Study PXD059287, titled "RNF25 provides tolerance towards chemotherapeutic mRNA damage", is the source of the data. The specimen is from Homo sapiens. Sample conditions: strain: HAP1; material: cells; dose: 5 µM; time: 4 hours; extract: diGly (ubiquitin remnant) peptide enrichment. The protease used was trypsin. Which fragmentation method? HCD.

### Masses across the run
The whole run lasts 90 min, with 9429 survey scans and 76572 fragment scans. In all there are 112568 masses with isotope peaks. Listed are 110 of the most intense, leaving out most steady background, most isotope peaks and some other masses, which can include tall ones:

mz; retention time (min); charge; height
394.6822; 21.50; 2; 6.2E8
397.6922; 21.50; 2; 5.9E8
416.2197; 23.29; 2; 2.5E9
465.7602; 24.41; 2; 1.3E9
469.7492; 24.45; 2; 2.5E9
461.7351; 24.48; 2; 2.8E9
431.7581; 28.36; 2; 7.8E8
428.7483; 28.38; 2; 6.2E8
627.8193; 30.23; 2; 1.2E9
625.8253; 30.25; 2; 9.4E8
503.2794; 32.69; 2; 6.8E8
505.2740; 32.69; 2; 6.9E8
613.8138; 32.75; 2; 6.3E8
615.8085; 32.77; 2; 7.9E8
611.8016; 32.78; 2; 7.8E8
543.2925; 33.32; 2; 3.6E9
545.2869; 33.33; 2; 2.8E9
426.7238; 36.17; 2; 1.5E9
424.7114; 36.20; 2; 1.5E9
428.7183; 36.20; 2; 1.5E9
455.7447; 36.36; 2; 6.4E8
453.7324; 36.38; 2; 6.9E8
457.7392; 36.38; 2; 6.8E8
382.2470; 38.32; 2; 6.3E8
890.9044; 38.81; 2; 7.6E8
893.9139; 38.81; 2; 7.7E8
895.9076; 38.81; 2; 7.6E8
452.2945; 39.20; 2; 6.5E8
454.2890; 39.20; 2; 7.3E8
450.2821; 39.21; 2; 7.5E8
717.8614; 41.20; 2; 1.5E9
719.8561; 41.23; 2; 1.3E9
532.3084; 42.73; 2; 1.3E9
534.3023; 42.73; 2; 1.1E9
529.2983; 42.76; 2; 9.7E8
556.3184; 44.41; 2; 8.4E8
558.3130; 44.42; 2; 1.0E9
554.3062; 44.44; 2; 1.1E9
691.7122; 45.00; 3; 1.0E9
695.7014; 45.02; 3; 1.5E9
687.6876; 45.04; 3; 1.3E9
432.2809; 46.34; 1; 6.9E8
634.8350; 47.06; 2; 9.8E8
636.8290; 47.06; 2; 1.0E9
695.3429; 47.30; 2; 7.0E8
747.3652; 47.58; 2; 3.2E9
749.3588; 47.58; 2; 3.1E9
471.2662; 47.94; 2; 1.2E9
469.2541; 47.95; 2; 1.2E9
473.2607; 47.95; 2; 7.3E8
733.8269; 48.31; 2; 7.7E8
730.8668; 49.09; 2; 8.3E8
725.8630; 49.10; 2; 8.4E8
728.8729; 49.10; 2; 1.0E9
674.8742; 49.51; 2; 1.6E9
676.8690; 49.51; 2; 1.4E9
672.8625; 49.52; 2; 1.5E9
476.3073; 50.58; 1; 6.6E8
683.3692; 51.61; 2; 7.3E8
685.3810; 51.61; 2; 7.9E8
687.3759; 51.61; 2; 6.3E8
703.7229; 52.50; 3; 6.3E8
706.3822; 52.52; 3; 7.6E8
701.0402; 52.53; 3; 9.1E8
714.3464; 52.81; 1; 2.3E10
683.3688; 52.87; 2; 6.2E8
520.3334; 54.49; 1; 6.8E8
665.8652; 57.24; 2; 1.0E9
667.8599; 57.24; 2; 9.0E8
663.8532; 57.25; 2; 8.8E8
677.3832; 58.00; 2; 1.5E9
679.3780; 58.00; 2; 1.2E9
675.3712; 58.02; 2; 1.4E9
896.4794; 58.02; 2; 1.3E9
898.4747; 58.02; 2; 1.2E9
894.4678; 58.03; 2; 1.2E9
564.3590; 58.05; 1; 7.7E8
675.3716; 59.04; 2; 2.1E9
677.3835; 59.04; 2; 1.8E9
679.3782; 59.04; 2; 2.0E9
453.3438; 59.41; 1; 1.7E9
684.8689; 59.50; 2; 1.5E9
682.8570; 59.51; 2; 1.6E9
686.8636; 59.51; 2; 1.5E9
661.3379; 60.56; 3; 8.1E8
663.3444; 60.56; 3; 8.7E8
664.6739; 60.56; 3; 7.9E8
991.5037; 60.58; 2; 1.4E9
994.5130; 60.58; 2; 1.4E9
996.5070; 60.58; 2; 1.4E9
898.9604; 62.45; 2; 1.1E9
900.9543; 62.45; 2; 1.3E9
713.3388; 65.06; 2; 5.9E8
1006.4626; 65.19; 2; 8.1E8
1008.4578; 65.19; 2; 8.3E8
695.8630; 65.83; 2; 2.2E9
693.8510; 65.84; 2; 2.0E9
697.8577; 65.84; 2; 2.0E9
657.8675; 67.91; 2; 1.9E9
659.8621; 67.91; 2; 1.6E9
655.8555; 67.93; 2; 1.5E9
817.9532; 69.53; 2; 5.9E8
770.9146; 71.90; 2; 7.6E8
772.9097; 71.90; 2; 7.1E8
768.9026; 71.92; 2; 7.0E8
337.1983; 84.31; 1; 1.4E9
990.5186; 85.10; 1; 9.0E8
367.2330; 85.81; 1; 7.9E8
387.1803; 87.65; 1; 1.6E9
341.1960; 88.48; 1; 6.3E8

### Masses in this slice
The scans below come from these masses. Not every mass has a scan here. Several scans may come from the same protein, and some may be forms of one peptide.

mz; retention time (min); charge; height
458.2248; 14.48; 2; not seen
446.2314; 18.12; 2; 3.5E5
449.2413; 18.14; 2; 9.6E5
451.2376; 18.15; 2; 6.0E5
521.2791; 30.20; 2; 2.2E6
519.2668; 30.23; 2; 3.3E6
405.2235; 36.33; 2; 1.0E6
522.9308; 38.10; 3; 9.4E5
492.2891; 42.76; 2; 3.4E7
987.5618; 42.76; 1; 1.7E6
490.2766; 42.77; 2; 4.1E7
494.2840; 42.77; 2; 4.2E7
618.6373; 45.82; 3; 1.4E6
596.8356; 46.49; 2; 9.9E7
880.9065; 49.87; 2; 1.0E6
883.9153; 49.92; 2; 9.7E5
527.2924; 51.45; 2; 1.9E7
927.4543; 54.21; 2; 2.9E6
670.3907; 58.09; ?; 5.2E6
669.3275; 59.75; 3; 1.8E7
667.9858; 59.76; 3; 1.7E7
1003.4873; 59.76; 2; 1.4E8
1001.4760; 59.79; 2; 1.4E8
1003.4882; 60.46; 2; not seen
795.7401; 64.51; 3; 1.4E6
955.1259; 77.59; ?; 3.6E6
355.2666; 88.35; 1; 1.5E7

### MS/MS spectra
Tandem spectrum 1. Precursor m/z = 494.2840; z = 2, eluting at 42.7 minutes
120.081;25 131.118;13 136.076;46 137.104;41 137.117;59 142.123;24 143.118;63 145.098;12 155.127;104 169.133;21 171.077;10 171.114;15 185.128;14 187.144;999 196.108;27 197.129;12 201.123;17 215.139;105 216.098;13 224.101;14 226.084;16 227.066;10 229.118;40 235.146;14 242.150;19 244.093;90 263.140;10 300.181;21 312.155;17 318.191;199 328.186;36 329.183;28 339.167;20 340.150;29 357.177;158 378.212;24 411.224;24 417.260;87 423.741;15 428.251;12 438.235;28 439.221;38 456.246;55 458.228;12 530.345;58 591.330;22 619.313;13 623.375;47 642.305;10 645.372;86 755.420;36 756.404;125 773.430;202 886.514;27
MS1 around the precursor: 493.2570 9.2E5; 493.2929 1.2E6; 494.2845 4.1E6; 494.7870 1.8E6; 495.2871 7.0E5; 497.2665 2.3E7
Best hit: TLQDIVYK(+8)
P(correct): 0.99
Identified fragments: 155.127 y1, 318.191 y2, 417.260 y3, 530.345 y4, 645.372 y5, 773.430 y6, 886.514 y7, 215.139 b2, 458.228 b4, 137.117 y1-H2O, 300.181 y2-H2O, 755.420 y6-H2O, 756.404 y6-NH3, 378.212 y6-H2O++, 197.129 b2-H2O, 187.144 a2, 201.123 int. DI-CO, 216.098 int. QD-CO, 229.118 int. DI, 235.146 int. VY-CO, 242.150 int. LQ, 244.093 int. QD, 263.140 int. VY, 328.186 int. DIV, 357.177 int. LQD, 456.246 int. QDIV, 136.076 Imm-Y

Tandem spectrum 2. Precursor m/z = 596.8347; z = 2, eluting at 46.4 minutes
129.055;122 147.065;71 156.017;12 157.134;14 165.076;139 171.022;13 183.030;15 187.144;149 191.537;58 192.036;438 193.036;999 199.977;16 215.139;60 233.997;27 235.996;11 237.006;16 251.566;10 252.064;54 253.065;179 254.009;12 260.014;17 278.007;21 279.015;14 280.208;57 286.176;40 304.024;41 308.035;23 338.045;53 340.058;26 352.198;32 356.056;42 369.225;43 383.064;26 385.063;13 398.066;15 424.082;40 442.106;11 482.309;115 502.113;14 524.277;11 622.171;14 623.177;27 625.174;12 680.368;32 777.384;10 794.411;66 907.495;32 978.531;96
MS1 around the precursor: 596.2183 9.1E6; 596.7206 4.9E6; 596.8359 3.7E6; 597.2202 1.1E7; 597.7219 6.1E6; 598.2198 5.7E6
Best hit: TIALNGVEDVR(+6)
P(correct): 0.99
Identified fragments: 280.208 y2, 524.277 y4, 680.368 y6, 794.411 y7, 907.495 y8, 978.531 y9, 215.139 b2, 286.176 b3, 777.384 y7-NH3, 187.144 a2

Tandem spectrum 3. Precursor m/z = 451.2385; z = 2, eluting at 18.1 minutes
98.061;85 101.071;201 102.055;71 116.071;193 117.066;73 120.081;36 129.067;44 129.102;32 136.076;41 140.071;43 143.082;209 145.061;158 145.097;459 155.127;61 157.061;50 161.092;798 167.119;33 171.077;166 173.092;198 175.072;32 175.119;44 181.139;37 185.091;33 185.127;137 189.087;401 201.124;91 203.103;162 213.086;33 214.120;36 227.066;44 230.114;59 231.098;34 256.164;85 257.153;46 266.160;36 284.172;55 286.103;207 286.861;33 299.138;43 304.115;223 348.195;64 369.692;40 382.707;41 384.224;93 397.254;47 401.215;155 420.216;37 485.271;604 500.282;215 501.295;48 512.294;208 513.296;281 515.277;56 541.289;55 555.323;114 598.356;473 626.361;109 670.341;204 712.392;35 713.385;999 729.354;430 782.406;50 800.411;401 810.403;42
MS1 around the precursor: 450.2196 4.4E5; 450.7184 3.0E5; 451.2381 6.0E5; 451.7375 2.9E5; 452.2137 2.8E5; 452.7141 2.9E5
Best hit: TSDITQAR(+10)
P(correct): 0.90
Identified fragments: 185.127 y1, 256.164 y2, 384.224 y3, 485.271 y4, 598.356 y5, 713.385 y6, 800.411 y7, 189.087 b2, 304.115 b3, 167.119 y1-H2O, 782.406 y7-H2O, 171.077 b2-H2O, 286.103 b3-H2O, 161.092 a2, 230.114 int. TQ, 101.071 Imm-Q

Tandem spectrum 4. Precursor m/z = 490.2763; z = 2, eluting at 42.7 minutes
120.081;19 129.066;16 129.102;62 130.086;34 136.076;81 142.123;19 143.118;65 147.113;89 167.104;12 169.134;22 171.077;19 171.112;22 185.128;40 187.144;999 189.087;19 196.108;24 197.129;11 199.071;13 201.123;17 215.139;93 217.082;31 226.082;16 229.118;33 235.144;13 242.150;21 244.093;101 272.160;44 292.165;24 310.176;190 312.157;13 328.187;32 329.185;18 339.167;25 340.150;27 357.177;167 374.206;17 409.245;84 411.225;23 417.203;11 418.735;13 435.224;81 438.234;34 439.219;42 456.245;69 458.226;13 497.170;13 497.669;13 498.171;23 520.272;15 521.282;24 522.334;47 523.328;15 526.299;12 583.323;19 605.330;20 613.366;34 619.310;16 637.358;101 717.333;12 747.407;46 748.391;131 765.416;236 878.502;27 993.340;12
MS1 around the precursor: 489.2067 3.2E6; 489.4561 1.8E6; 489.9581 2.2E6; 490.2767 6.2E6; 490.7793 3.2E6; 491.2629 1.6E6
Against scan 1, this peptide measures about 8.02 Da lighter. The peaks in common include that scan's b2 and b4. Shifted by that mass: scan 1's y1 to 147.113, y2 to 310.176, y3 to 409.245, y4 to 522.334, y5 to 637.358.
Best hit: TLQDIVYK
P(correct): 0.99
Identified fragments: 147.113 y1, 310.176 y2, 409.245 y3, 522.334 y4, 637.358 y5, 765.416 y6, 878.502 y7, 215.139 b2, 458.226 b4, 129.102 y1-H2O, 130.086 y1-NH3, 292.165 y2-H2O, 747.407 y6-H2O, 748.391 y6-NH3, 374.206 y6-H2O++, 197.129 b2-H2O, 187.144 a2, 201.123 int. DI-CO, 229.118 int. DI, 242.150 int. LQ, 244.093 int. QD, 328.187 int. DIV, 357.177 int. LQD, 456.245 int. QDIV, 136.076 Imm-Y

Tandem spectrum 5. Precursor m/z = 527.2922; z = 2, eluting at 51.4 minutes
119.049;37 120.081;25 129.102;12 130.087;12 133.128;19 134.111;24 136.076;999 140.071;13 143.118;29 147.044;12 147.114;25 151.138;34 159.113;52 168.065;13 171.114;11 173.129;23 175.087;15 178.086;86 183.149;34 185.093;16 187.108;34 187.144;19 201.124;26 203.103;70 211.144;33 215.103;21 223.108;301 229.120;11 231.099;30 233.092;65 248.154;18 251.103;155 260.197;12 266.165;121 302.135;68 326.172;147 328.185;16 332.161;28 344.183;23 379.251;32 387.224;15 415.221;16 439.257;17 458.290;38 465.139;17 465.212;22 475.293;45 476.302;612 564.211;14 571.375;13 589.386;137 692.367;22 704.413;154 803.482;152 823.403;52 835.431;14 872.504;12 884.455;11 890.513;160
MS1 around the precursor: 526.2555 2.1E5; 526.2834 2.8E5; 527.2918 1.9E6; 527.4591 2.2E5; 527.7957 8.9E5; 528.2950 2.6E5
Best hit: YSVDIPLDK(+4)
P(correct): 0.99
Identified fragments: 151.138 y1, 266.165 y2, 379.251 y3, 476.302 y4, 589.386 y5, 704.413 y6, 803.482 y7, 890.513 y8, 251.103 b2, 133.128 y1-H2O, 134.111 y1-NH3, 248.154 y2-H2O, 458.290 y4-H2O, 571.375 y5-H2O, 872.504 y8-H2O, 233.092 b2-H2O, 332.161 b3-H2O, 223.108 a2, 159.113 int. SV-CO, 183.149 int. IP-CO, 187.108 int. SV, 201.124 int. DI-CO, 211.144 int. IP, 215.103 int. VD, 229.120 int. DI, 302.135 int. SVD, 326.172 int. DIP, 328.185 int. VDI, 415.221 int. SVDI, 439.257 int. DIPL, 136.076 Imm-Y

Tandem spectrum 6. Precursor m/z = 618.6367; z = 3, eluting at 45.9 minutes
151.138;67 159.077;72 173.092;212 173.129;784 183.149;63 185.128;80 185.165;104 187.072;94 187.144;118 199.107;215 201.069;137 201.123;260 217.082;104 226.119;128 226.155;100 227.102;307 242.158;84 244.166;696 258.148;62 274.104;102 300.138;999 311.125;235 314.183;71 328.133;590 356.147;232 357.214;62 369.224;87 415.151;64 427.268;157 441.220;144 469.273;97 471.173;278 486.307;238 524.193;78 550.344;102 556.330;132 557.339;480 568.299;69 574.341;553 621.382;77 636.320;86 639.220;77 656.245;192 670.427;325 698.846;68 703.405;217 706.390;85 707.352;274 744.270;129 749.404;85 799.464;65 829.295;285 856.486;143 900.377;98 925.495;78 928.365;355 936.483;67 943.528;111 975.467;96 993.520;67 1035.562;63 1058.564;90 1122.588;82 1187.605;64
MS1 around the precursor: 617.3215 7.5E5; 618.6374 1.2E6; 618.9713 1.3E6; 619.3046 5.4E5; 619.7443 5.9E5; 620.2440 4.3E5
Best hit: C[+125.0477]VLPEEDSGELAK[+114.0429]PK
P(correct): 0.90
Identified fragments: 244.166 y2, 486.307 y3, 557.339 y4, 670.427 y5, 799.464 y6, 856.486 y7, 943.528 y8, 1058.564 y9, 1187.605 y10, 707.352 y12++, 328.133 b2, 441.220 b3, 226.155 y2-H2O, 469.273 y3-NH3, 925.495 y8-H2O, 698.846 y12-NH3++, 201.069 a1, 300.138 a2, 274.104 int. SGE, 356.147 int. PEE, 427.268 int. LAK[+114.0429], 471.173 int. PEED

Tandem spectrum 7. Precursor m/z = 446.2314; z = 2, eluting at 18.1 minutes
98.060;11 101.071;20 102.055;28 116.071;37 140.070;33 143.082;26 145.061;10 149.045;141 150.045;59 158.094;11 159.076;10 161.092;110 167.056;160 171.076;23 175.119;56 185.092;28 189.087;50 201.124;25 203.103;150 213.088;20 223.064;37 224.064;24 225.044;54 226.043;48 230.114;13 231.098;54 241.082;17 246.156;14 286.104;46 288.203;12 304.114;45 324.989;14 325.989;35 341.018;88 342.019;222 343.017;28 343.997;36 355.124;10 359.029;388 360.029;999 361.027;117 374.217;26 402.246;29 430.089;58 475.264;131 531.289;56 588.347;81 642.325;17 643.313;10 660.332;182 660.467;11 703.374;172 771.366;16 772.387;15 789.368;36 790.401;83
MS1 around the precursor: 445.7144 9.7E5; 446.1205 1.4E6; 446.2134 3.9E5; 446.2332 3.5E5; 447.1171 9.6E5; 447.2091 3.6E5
Against scan 3, the neutral mass is about 10.01 Da lighter. Recurring here: that scan's b2 and b3. Shifted by that mass: scan 3's y1 to 175.119, y2 to 246.156, y3 to 374.217, y4 to 475.264, y5 to 588.347.
Best hit: TSDITQAR
P(correct): 0.99
Identified fragments: 175.119 y1, 246.156 y2, 374.217 y3, 475.264 y4, 588.347 y5, 703.374 y6, 790.401 y7, 189.087 b2, 304.114 b3, 158.094 y1-NH3, 171.076 b2-H2O, 286.104 b3-H2O, 161.092 a2, 101.071 Imm-Q

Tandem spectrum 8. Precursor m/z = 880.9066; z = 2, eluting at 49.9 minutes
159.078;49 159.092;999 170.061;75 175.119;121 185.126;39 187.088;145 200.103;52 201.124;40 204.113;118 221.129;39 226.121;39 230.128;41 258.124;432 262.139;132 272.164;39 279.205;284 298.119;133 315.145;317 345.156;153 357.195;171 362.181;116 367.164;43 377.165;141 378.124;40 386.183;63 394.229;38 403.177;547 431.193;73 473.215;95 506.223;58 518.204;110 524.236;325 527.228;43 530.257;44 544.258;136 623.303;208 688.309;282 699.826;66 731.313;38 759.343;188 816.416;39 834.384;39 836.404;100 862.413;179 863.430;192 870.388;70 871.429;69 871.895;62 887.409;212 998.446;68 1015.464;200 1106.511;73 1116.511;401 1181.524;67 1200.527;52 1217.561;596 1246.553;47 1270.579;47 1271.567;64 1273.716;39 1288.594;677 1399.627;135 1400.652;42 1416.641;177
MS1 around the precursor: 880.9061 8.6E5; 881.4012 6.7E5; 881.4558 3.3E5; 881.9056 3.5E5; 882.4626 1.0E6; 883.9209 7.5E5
Best hit: SAWQATTQQAGLDC[+125.0477]R
P(correct): 0.90
Identified fragments: 175.119 y1, 403.177 y2, 518.204 y3, 688.309 y5, 759.343 y6, 887.409 y7, 1015.464 y8, 1116.511 y9, 1217.561 y10, 1288.594 y11, 159.078 b2, 345.156 b3, 473.215 b4, 544.258 b5, 998.446 y8-NH3, 1200.527 y10-NH3, 1270.579 y11-H2O, 1271.567 y11-NH3, 1399.627 y12-NH3, 699.826 y12-H2O++, 527.228 b5-NH3, 871.895 parent-H2O++, 200.103 int. QA, 230.128 int. AW-CO, 258.124 int. AW, 315.145 int. WQ, 386.183 int. AWQ, 159.092 Imm-W

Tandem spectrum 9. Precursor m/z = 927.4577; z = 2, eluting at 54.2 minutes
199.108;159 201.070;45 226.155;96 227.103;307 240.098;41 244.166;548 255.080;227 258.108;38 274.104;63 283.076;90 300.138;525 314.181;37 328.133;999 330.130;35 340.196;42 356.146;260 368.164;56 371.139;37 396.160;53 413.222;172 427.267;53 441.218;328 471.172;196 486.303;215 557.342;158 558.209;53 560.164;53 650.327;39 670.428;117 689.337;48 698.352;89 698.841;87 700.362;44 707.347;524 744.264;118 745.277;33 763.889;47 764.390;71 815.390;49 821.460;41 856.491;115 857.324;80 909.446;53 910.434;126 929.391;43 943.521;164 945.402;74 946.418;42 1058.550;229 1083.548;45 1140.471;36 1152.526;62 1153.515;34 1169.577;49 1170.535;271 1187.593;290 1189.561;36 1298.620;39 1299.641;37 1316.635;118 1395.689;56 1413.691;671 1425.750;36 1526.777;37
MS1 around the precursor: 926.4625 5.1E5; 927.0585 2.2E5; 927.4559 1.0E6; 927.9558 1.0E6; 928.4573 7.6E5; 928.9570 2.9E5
The same neutral mass as scan 6, at another charge, but 8 min later. The peaks in common include scan 6's y3, y4, y5, y7, y8, y9, y10 and y12++.
Best hit: C[+125.0477]VLPEEDSGELAK[+114.0429]PK
P(correct): 0.90
Identified fragments: 244.166 y2, 486.303 y3, 557.342 y4, 670.428 y5, 856.491 y7, 943.521 y8, 1058.550 y9, 1187.593 y10, 1316.635 y11, 1413.691 y12, 707.347 y12++, 1526.777 y13, 763.889 y13++, 328.133 b2, 441.218 b3, 226.155 y2-H2O, 1169.577 y10-H2O, 1298.620 y11-H2O, 1395.689 y12-H2O, 698.841 y12-NH3++, 201.070 a1, 300.138 a2, 413.222 a3, 199.108 int. PE-CO, 227.103 int. PE, 274.104 int. SGE, 314.181 int. AK[+114.0429], 340.196 int. K[+114.0429]P, 356.146 int. PEE, 427.267 int. LAK[+114.0429], 471.172 int. PEED, 558.209 int. PEEDS, 764.390 y13++ iso1

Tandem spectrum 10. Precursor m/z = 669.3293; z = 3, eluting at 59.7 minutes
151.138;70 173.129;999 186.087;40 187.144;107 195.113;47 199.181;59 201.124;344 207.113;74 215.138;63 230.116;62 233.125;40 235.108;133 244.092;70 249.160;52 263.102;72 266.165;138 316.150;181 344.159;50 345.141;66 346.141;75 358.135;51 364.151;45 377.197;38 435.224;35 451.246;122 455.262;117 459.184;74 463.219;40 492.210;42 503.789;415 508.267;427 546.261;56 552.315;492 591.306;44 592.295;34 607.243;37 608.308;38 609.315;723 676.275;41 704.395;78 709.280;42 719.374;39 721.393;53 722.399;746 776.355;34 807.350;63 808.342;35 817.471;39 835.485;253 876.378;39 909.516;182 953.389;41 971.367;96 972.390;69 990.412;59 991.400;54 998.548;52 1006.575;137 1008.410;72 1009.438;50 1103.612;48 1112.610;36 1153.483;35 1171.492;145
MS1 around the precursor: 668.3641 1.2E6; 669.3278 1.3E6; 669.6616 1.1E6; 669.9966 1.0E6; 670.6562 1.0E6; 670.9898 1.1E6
Best hit: TVDFTQDSNYLLTGGQDK(+4)
P(correct): 0.99
Identified fragments: 151.138 y1, 266.165 y2, 451.246 y4, 508.267 y5, 609.315 y6, 722.399 y7, 835.485 y8, 998.548 y9, 201.124 b2, 316.150 b3, 463.219 b4, 807.350 b7, 1171.492 b10, 377.197 y3-NH3, 591.306 y6-H2O, 704.395 y7-H2O, 817.471 y8-H2O, 546.261 b5-H2O, 876.378 b8-H2O, 990.412 b9-H2O, 991.400 b9-NH3, 1153.483 b10-H2O, 173.129 a2, 435.224 a4, 186.087 int. GQ, 187.144 int. LT-CO, 215.138 int. LT, 230.116 int. TQ, 235.108 int. DF-CO, 244.092 int. QD, 263.102 int. DF, 344.159 int. TGGQ, 345.141 int. TQD, 346.141 int. DFT-H2O, 358.135 int. GGQD, 364.151 int. DFT, 492.210 int. DFTQ

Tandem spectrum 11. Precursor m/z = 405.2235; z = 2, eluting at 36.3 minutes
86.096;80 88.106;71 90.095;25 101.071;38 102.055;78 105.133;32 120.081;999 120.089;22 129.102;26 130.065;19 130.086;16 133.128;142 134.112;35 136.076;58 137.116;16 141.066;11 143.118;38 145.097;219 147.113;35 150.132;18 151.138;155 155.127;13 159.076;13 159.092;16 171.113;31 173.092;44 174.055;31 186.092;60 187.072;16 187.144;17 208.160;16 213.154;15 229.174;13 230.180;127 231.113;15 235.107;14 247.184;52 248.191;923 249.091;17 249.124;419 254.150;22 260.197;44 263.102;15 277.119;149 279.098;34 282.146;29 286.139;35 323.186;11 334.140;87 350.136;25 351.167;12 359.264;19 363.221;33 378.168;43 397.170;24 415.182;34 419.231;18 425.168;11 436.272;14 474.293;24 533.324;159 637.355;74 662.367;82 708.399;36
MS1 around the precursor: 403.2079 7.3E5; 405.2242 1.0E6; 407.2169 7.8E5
Best hit: TAYDVLK
P(correct): 0.90
Identified fragments: 147.113 y1, 260.197 y2, 359.264 y3, 474.293 y4, 637.355 y5, 708.399 y6, 173.092 b2, 129.102 y1-H2O, 130.086 y1-NH3, 145.097 a2, 86.096 Imm-L/I, 136.076 Imm-Y

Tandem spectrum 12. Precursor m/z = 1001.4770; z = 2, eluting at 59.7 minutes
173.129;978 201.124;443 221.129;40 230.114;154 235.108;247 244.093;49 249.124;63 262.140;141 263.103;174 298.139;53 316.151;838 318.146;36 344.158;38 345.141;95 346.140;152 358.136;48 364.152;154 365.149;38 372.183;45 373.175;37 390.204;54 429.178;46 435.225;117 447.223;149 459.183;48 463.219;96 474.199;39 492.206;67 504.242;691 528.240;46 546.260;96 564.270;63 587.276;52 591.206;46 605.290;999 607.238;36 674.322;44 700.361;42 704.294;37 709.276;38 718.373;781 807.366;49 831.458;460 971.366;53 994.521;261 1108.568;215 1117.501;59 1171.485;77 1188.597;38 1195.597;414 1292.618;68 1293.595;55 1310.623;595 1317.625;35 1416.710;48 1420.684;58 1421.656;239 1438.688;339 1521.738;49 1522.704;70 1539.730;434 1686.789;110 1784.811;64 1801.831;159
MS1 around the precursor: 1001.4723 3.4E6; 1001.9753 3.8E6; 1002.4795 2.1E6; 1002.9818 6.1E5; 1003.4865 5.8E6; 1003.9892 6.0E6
Compared with scan 10, this peptide measures about 4.03 Da lighter. The peaks in common include that scan's b2, b3, b4 and b10. Shifted by that mass: scan 10's y2 to 262.140, y4 to 447.223, y5 to 504.242, y6 to 605.290, y7 to 718.373.
Best hit: TVDFTQDSNYLLTGGQDK
P(correct): 0.99
Identified fragments: 262.140 y2, 447.223 y4, 504.242 y5, 605.290 y6, 718.373 y7, 831.458 y8, 994.521 y9, 1108.568 y10, 1195.597 y11, 1310.623 y12, 1438.688 y13, 1539.730 y14, 1686.789 y15, 1801.831 y16, 201.124 b2, 316.151 b3, 463.219 b4, 564.270 b5, 1171.485 b10, 373.175 y3-NH3, 587.276 y6-H2O, 700.361 y7-H2O, 1292.618 y12-H2O, 1293.595 y12-NH3, 1420.684 y13-H2O, 1421.656 y13-NH3, 1522.704 y14-NH3, 1784.811 y16-NH3, 298.139 b3-H2O, 546.260 b5-H2O, 173.129 a2, 435.225 a4, 221.129 int. FT-CO, 230.114 int. TQ, 235.108 int. DF-CO, 244.093 int. QD, 249.124 int. FT, 263.103 int. DF, 344.158 int. TGGQ, 345.141 int. TQD, 346.140 int. DFT-H2O, 358.136 int. GGQD, 364.152 int. DFT, 365.149 int. SNY, 492.206 int. DFTQ

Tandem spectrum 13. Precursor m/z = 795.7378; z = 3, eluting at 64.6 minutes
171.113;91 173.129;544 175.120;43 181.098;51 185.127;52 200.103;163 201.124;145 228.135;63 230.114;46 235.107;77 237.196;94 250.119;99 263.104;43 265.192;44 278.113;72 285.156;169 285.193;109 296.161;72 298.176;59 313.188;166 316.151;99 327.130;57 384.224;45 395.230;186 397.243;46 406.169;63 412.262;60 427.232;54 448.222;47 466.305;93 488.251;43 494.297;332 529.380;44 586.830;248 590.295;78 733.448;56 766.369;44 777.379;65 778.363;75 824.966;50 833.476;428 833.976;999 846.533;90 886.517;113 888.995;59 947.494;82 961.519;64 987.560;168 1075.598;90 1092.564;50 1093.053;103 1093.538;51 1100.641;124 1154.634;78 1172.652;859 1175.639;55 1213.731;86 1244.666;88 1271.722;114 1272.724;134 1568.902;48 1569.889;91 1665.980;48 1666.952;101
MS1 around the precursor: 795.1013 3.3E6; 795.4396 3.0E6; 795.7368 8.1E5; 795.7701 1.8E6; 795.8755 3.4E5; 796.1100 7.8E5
Best hit: TVDFTQDSNYLLTGGQDKLLR selected as M+1
P(correct): 0.30
Close rivals: TVDFTQDSN(deam)YLLTGGQDKLLR - 0.30; TVDFTQ(deam)DSNYLLTGGQDKLLR - 0.25
Identified fragments (best match): 175.120 y1, 529.380 y4, 265.192 y4++, 886.517 y8, 987.560 y9, 1100.641 y10, 1213.731 y11, 961.519 y17++, 1092.564 y19++, 201.124 b2, 316.151 b3, 173.129 a2

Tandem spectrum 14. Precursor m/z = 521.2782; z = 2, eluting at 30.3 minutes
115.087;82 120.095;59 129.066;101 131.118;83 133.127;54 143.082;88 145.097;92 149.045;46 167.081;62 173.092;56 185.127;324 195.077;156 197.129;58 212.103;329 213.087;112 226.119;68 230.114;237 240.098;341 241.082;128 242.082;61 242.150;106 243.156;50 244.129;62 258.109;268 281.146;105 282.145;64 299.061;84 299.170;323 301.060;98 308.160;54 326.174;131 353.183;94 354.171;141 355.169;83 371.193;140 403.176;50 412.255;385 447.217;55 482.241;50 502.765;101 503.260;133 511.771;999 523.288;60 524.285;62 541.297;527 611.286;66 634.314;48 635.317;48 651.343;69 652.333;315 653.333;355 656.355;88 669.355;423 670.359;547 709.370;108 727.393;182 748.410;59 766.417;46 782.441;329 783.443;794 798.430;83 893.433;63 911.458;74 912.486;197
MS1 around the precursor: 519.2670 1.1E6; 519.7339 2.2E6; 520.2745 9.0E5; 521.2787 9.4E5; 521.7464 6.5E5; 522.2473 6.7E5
Best hit: AATAAADFTAK(+4)
P(correct): 0.55
Identified fragments: 656.355 y6, 727.393 y7, 798.430 y8, 143.082 b2, 244.129 b3, 133.127 y1-H2O, 226.119 b3-H2O, 115.087 a2

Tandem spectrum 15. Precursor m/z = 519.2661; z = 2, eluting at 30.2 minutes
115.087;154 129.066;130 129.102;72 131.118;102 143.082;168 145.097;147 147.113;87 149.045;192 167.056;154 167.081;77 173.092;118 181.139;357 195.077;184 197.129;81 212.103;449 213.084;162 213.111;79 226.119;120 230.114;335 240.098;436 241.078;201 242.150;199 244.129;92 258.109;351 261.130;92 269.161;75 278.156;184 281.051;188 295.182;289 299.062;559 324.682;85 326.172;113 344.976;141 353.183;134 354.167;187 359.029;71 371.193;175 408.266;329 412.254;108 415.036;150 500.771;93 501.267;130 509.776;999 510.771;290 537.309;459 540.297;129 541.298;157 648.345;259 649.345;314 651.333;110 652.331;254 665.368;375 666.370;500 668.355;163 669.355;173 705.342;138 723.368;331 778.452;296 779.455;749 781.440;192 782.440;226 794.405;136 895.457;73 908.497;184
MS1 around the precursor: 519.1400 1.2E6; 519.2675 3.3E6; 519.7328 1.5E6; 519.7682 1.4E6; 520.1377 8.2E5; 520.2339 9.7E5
Best hit: AATAAADFTAK
P(correct): 0.90
Identified fragments: 147.113 y1, 652.331 y6, 723.368 y7, 794.405 y8, 895.457 y9, 143.082 b2, 244.129 b3, 129.102 y1-H2O, 353.183 y7-H2O++, 226.119 b3-H2O, 115.087 a2

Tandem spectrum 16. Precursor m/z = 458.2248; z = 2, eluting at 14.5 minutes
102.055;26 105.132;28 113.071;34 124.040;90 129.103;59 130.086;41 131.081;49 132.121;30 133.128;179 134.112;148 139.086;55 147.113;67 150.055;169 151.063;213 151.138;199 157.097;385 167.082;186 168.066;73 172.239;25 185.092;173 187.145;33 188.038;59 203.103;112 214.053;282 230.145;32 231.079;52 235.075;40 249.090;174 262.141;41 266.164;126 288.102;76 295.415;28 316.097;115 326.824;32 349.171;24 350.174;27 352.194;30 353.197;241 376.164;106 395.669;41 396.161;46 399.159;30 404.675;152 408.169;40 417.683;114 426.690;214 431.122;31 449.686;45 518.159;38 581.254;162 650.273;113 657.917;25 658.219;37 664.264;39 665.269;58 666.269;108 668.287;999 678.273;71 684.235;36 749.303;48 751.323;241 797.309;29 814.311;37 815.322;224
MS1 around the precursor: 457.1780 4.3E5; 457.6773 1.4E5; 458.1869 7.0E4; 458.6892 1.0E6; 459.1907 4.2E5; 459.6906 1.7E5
Best hit: KHSC[+125.0477]STK
P(correct): 0.90
Identified fragments: 147.113 y1, 650.273 y5, 266.164 b2, 353.197 b3, 581.254 b4, 668.287 b5, 129.103 y1-H2O, 130.086 y1-NH3, 751.323 b6-H2O, 376.164 b6-H2O++

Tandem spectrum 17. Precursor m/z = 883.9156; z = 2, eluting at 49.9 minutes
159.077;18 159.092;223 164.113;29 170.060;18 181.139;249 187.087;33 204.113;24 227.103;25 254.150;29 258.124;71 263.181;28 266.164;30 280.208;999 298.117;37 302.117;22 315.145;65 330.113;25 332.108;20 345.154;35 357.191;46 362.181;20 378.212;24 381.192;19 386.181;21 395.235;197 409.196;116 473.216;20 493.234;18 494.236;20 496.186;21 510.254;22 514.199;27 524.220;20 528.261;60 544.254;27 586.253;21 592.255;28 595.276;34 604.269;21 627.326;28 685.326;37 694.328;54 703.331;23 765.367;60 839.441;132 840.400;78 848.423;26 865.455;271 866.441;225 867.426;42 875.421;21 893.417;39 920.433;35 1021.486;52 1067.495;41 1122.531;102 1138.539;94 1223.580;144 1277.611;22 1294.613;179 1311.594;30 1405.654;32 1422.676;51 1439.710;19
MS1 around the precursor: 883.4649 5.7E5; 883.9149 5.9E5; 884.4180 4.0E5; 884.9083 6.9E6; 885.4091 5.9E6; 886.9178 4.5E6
Against scan 8, the neutral mass is about 6.02 Da heavier. The peaks in common include scan 8's b2, b3, b4 and b5. Moved by the same mass: scan 8's y1 to 181.139, y2 to 409.196, y3 to 524.220, y5 to 694.328, y6 to 765.367.
Best hit: SAWQATTQQAGLDC[+125.0477]R[+6.0201]
P(correct): 0.90
Identified fragments: 181.139 y1, 409.196 y2, 524.220 y3, 694.328 y5, 765.367 y6, 893.417 y7, 1021.486 y8, 1122.531 y9, 1223.580 y10, 1294.613 y11, 1422.676 y12, 840.400 y14++, 159.077 b2, 345.154 b3, 473.216 b4, 544.254 b5, 164.113 y1-NH3, 875.421 y7-H2O, 1405.654 y12-NH3, 703.331 y12-NH3++, 386.181 int. AWQ, 514.199 int. GLDC[+125.0477], 159.092 Imm-W

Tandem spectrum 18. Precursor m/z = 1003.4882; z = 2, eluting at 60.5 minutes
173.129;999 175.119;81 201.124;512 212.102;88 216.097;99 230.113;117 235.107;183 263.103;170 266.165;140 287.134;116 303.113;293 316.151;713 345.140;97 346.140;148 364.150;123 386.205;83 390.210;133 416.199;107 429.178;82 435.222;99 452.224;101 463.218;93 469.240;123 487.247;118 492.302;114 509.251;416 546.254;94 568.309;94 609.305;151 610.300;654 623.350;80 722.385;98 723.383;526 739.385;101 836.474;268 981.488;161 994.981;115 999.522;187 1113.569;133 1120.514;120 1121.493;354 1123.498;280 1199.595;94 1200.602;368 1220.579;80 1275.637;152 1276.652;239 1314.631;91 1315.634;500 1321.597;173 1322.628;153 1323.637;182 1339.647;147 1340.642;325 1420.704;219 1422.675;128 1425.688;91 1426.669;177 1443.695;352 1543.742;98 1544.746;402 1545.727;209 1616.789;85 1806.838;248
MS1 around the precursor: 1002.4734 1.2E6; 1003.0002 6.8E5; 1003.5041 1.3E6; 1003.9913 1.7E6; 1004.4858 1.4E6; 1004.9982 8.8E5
Same neutral mass as scan 10, at another charge. The peaks in common include scan 10's b2, b3, b4, y2, y6 and y7.
Best hit: TVDFTQDSNYLLTGGQDK(+4)
P(correct): 0.85
Identified fragments: 266.165 y2, 609.305 y6, 722.385 y7, 1314.631 y12, 1543.742 y14, 201.124 b2, 316.151 b3, 463.218 b4, 1425.688 y13-NH3, 546.254 b5-H2O, 173.129 a2, 435.222 a4, 994.981 parent-NH3++, 216.097 int. TGG, 345.140 int. TQD, 346.140 int. DFT-H2O, 364.150 int. DFT

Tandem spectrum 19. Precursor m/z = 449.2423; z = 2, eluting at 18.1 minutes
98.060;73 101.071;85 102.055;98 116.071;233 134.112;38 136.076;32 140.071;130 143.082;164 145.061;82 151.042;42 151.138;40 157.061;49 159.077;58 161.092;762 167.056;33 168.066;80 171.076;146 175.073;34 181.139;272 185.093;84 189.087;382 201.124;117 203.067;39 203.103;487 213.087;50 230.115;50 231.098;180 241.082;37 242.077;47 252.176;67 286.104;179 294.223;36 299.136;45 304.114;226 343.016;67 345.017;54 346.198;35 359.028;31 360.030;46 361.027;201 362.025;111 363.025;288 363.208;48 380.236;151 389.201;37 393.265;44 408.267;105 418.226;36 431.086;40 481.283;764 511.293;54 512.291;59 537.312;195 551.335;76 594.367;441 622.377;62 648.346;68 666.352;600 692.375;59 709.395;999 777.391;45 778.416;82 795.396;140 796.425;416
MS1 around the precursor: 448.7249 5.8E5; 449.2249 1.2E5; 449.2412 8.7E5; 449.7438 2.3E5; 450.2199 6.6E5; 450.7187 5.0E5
Against scan 7, the neutral mass is about 6.02 Da heavier. Shared peaks include that scan's b2 and b3. Shifted by that mass: that scan's y1 to 181.139, y2 to 252.176, y3 to 380.236, y4 to 481.283, y5 to 594.367.
Best hit: TSDITQAR(+6)
P(correct): 0.99
Identified fragments: 181.139 y1, 252.176 y2, 380.236 y3, 481.283 y4, 594.367 y5, 709.395 y6, 796.425 y7, 189.087 b2, 304.114 b3, 363.208 y3-NH3, 692.375 y6-NH3, 346.198 y6-H2O++, 778.416 y7-H2O, 171.076 b2-H2O, 286.104 b3-H2O, 161.092 a2, 175.073 int. SD-CO, 203.067 int. SD, 230.115 int. TQ, 101.071 Imm-Q

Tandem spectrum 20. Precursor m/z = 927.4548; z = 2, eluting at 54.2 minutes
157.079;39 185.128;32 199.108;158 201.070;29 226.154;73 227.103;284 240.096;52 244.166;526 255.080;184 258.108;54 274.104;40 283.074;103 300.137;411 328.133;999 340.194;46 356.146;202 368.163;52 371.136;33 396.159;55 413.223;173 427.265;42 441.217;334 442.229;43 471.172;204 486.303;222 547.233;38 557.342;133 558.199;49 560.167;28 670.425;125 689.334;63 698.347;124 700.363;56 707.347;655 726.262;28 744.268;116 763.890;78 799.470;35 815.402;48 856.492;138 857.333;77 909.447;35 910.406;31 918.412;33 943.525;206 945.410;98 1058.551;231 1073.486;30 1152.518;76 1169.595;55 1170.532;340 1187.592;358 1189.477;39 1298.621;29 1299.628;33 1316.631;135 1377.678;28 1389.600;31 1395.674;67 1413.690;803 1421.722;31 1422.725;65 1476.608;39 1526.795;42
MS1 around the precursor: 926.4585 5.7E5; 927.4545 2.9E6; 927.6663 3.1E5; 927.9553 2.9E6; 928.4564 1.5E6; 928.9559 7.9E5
Same precursor as scan 9 and at about the same time. The peaks in common include that scan's y7, y8, y9, y10, y11, y12, y12++ and y13++.
Best hit: C[+125.0477]VLPEEDSGELAK[+114.0429]PK
P(correct): 0.90
Identified fragments: 244.166 y2, 486.303 y3, 557.342 y4, 670.425 y5, 799.470 y6, 856.492 y7, 943.525 y8, 1058.551 y9, 1187.592 y10, 1316.631 y11, 1413.690 y12, 707.347 y12++, 763.890 y13++, 328.133 b2, 441.217 b3, 226.154 y2-H2O, 1298.621 y11-H2O, 1395.674 y12-H2O, 698.347 y12-H2O++, 201.070 a1, 300.137 a2, 413.223 a3, 185.128 int. LA, 199.108 int. PE-CO, 227.103 int. PE, 274.104 int. SGE, 356.146 int. PEE, 427.265 int. LAK[+114.0429], 471.172 int. PEED, 1299.628 y11-H2O iso1

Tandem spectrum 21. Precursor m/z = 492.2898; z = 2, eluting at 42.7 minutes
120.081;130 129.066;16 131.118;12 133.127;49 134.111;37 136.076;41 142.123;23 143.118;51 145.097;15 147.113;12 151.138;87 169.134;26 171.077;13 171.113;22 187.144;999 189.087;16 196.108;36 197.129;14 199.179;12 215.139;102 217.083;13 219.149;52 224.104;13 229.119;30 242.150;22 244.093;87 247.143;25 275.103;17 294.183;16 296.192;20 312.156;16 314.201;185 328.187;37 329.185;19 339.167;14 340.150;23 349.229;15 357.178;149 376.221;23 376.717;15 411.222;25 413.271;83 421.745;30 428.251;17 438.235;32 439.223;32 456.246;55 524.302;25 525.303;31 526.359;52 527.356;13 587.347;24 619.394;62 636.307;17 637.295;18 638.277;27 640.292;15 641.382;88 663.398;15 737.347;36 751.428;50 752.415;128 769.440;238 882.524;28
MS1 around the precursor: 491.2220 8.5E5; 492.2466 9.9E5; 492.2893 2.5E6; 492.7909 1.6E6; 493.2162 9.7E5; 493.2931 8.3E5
Against scan 4, this peptide measures about 4.03 Da heavier. Recurring here: that scan's b2. Moved by the same mass: scan 4's y1 to 151.138, y2 to 314.201, y3 to 413.271, y4 to 526.359, y5 to 641.382.
Best hit: TLQDIVYK(+4)
P(correct): 0.99
Identified fragments: 151.138 y1, 314.201 y2, 413.271 y3, 526.359 y4, 641.382 y5, 769.440 y6, 882.524 y7, 215.139 b2, 133.127 y1-H2O, 134.111 y1-NH3, 296.192 y2-H2O, 751.428 y6-H2O, 752.415 y6-NH3, 376.221 y6-H2O++, 197.129 b2-H2O, 187.144 a2, 229.119 int. DI, 242.150 int. LQ, 244.093 int. QD, 328.187 int. DIV, 357.178 int. LQD, 456.246 int. QDIV, 136.076 Imm-Y

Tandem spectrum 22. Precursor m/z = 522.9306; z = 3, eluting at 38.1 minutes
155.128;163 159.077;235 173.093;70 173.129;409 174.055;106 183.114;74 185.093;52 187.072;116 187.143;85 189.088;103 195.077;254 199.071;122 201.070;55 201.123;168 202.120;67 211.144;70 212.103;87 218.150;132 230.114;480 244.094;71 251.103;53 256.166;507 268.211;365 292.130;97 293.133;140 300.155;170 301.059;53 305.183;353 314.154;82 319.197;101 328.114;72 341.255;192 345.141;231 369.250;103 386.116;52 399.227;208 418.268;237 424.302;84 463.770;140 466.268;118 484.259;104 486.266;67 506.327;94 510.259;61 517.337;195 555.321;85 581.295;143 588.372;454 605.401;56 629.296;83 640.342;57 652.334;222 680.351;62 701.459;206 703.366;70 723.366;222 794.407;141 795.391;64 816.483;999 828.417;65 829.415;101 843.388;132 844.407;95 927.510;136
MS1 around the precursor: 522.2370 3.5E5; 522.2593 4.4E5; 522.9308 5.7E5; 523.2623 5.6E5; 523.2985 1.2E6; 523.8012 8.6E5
Relative to scan 15, the neutral mass is about 529.25 Da heavier. Shared peaks include that scan's y6, y7 and y8.
Best hit: DATK(gg)AATAAADFTAK
P(correct): 0.99
Identified fragments: 218.150 y2, 319.197 y3, 466.268 y4, 581.295 y5, 652.334 y6, 723.366 y7, 794.407 y8, 640.342 y12++, 187.072 b2, 844.407 b8, 201.123 y2-NH3, 510.259 y11-H2O++, 159.077 a2
Probable second peptide in the scan: TQDIAVISAK [z=2] - 230.114 b2, 305.183 y3, 345.141 b3, 418.268 y4, 517.337 y5, 588.372 y6, 701.459 y7, 816.483 y8

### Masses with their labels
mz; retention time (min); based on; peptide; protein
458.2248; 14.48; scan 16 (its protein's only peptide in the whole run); KHSC[+125.0477]STK; SOCS5 (rests on one peptide)
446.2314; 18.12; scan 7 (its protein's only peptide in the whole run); TSDITQAR; IRF2 (rests on one peptide)
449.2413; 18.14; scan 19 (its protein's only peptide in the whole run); TSDITQAR(+6); IRF2 (rests on one peptide)
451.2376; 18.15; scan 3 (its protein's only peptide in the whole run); TSDITQAR(+10); IRF2 (rests on one peptide)
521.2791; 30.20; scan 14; AATAAADFTAK(+4) (uncertain); STRAP, if the peptide is right
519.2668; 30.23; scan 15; AATAAADFTAK; STRAP
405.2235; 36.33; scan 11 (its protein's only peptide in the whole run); TAYDVLK; DENND4A (rests on one peptide)
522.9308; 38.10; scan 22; DATK(gg)AATAAADFTAK; STRAP
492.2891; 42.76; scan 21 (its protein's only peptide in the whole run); TLQDIVYK(+4); BMI1 (or a close relative) (rests on one peptide)
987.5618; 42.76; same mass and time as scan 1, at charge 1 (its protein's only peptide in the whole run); TLQDIVYK(+8); BMI1 (or a close relative) (rests on one peptide)
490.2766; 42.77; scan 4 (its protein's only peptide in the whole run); TLQDIVYK; BMI1 (or a close relative) (rests on one peptide)
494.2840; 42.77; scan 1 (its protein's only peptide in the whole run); TLQDIVYK(+8); BMI1 (or a close relative) (rests on one peptide)
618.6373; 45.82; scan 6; C[+125.0477]VLPEEDSGELAK[+114.0429]PK; STRAP
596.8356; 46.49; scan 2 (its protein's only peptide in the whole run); TIALNGVEDVR(+6); TIMM50 (rests on one peptide)
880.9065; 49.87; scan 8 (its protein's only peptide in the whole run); SAWQATTQQAGLDC[+125.0477]R; ZNF598 (rests on one peptide)
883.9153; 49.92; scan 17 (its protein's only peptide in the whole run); SAWQATTQQAGLDC[+125.0477]R[+6.0201]; ZNF598 (rests on one peptide)
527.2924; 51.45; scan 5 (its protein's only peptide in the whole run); YSVDIPLDK(+4); RPL27 (rests on one peptide)
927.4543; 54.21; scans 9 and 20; C[+125.0477]VLPEEDSGELAK[+114.0429]PK; STRAP
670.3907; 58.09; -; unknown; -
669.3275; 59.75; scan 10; TVDFTQDSNYLLTGGQDK(+4); STRAP
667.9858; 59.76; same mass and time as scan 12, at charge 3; TVDFTQDSNYLLTGGQDK; STRAP
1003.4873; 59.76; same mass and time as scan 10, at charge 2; TVDFTQDSNYLLTGGQDK(+4); STRAP
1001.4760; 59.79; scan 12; TVDFTQDSNYLLTGGQDK; STRAP
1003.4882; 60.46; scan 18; TVDFTQDSNYLLTGGQDK(+4); STRAP
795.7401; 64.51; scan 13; TVDFTQDSNYLLTGGQDKLLR selected as M+1 (modification uncertain); STRAP
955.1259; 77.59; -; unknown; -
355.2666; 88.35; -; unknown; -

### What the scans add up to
- Scans 6, 9, 10, 12, 13, 15, 18, 20 and 22: 5 peptides of Serine-threonine kinase receptor-associated protein (STRAP, Q9Y3F4). These scans cover residues 70-84, 105-125 and 305-319 of its 350 residues. Scan 14 may belong here too.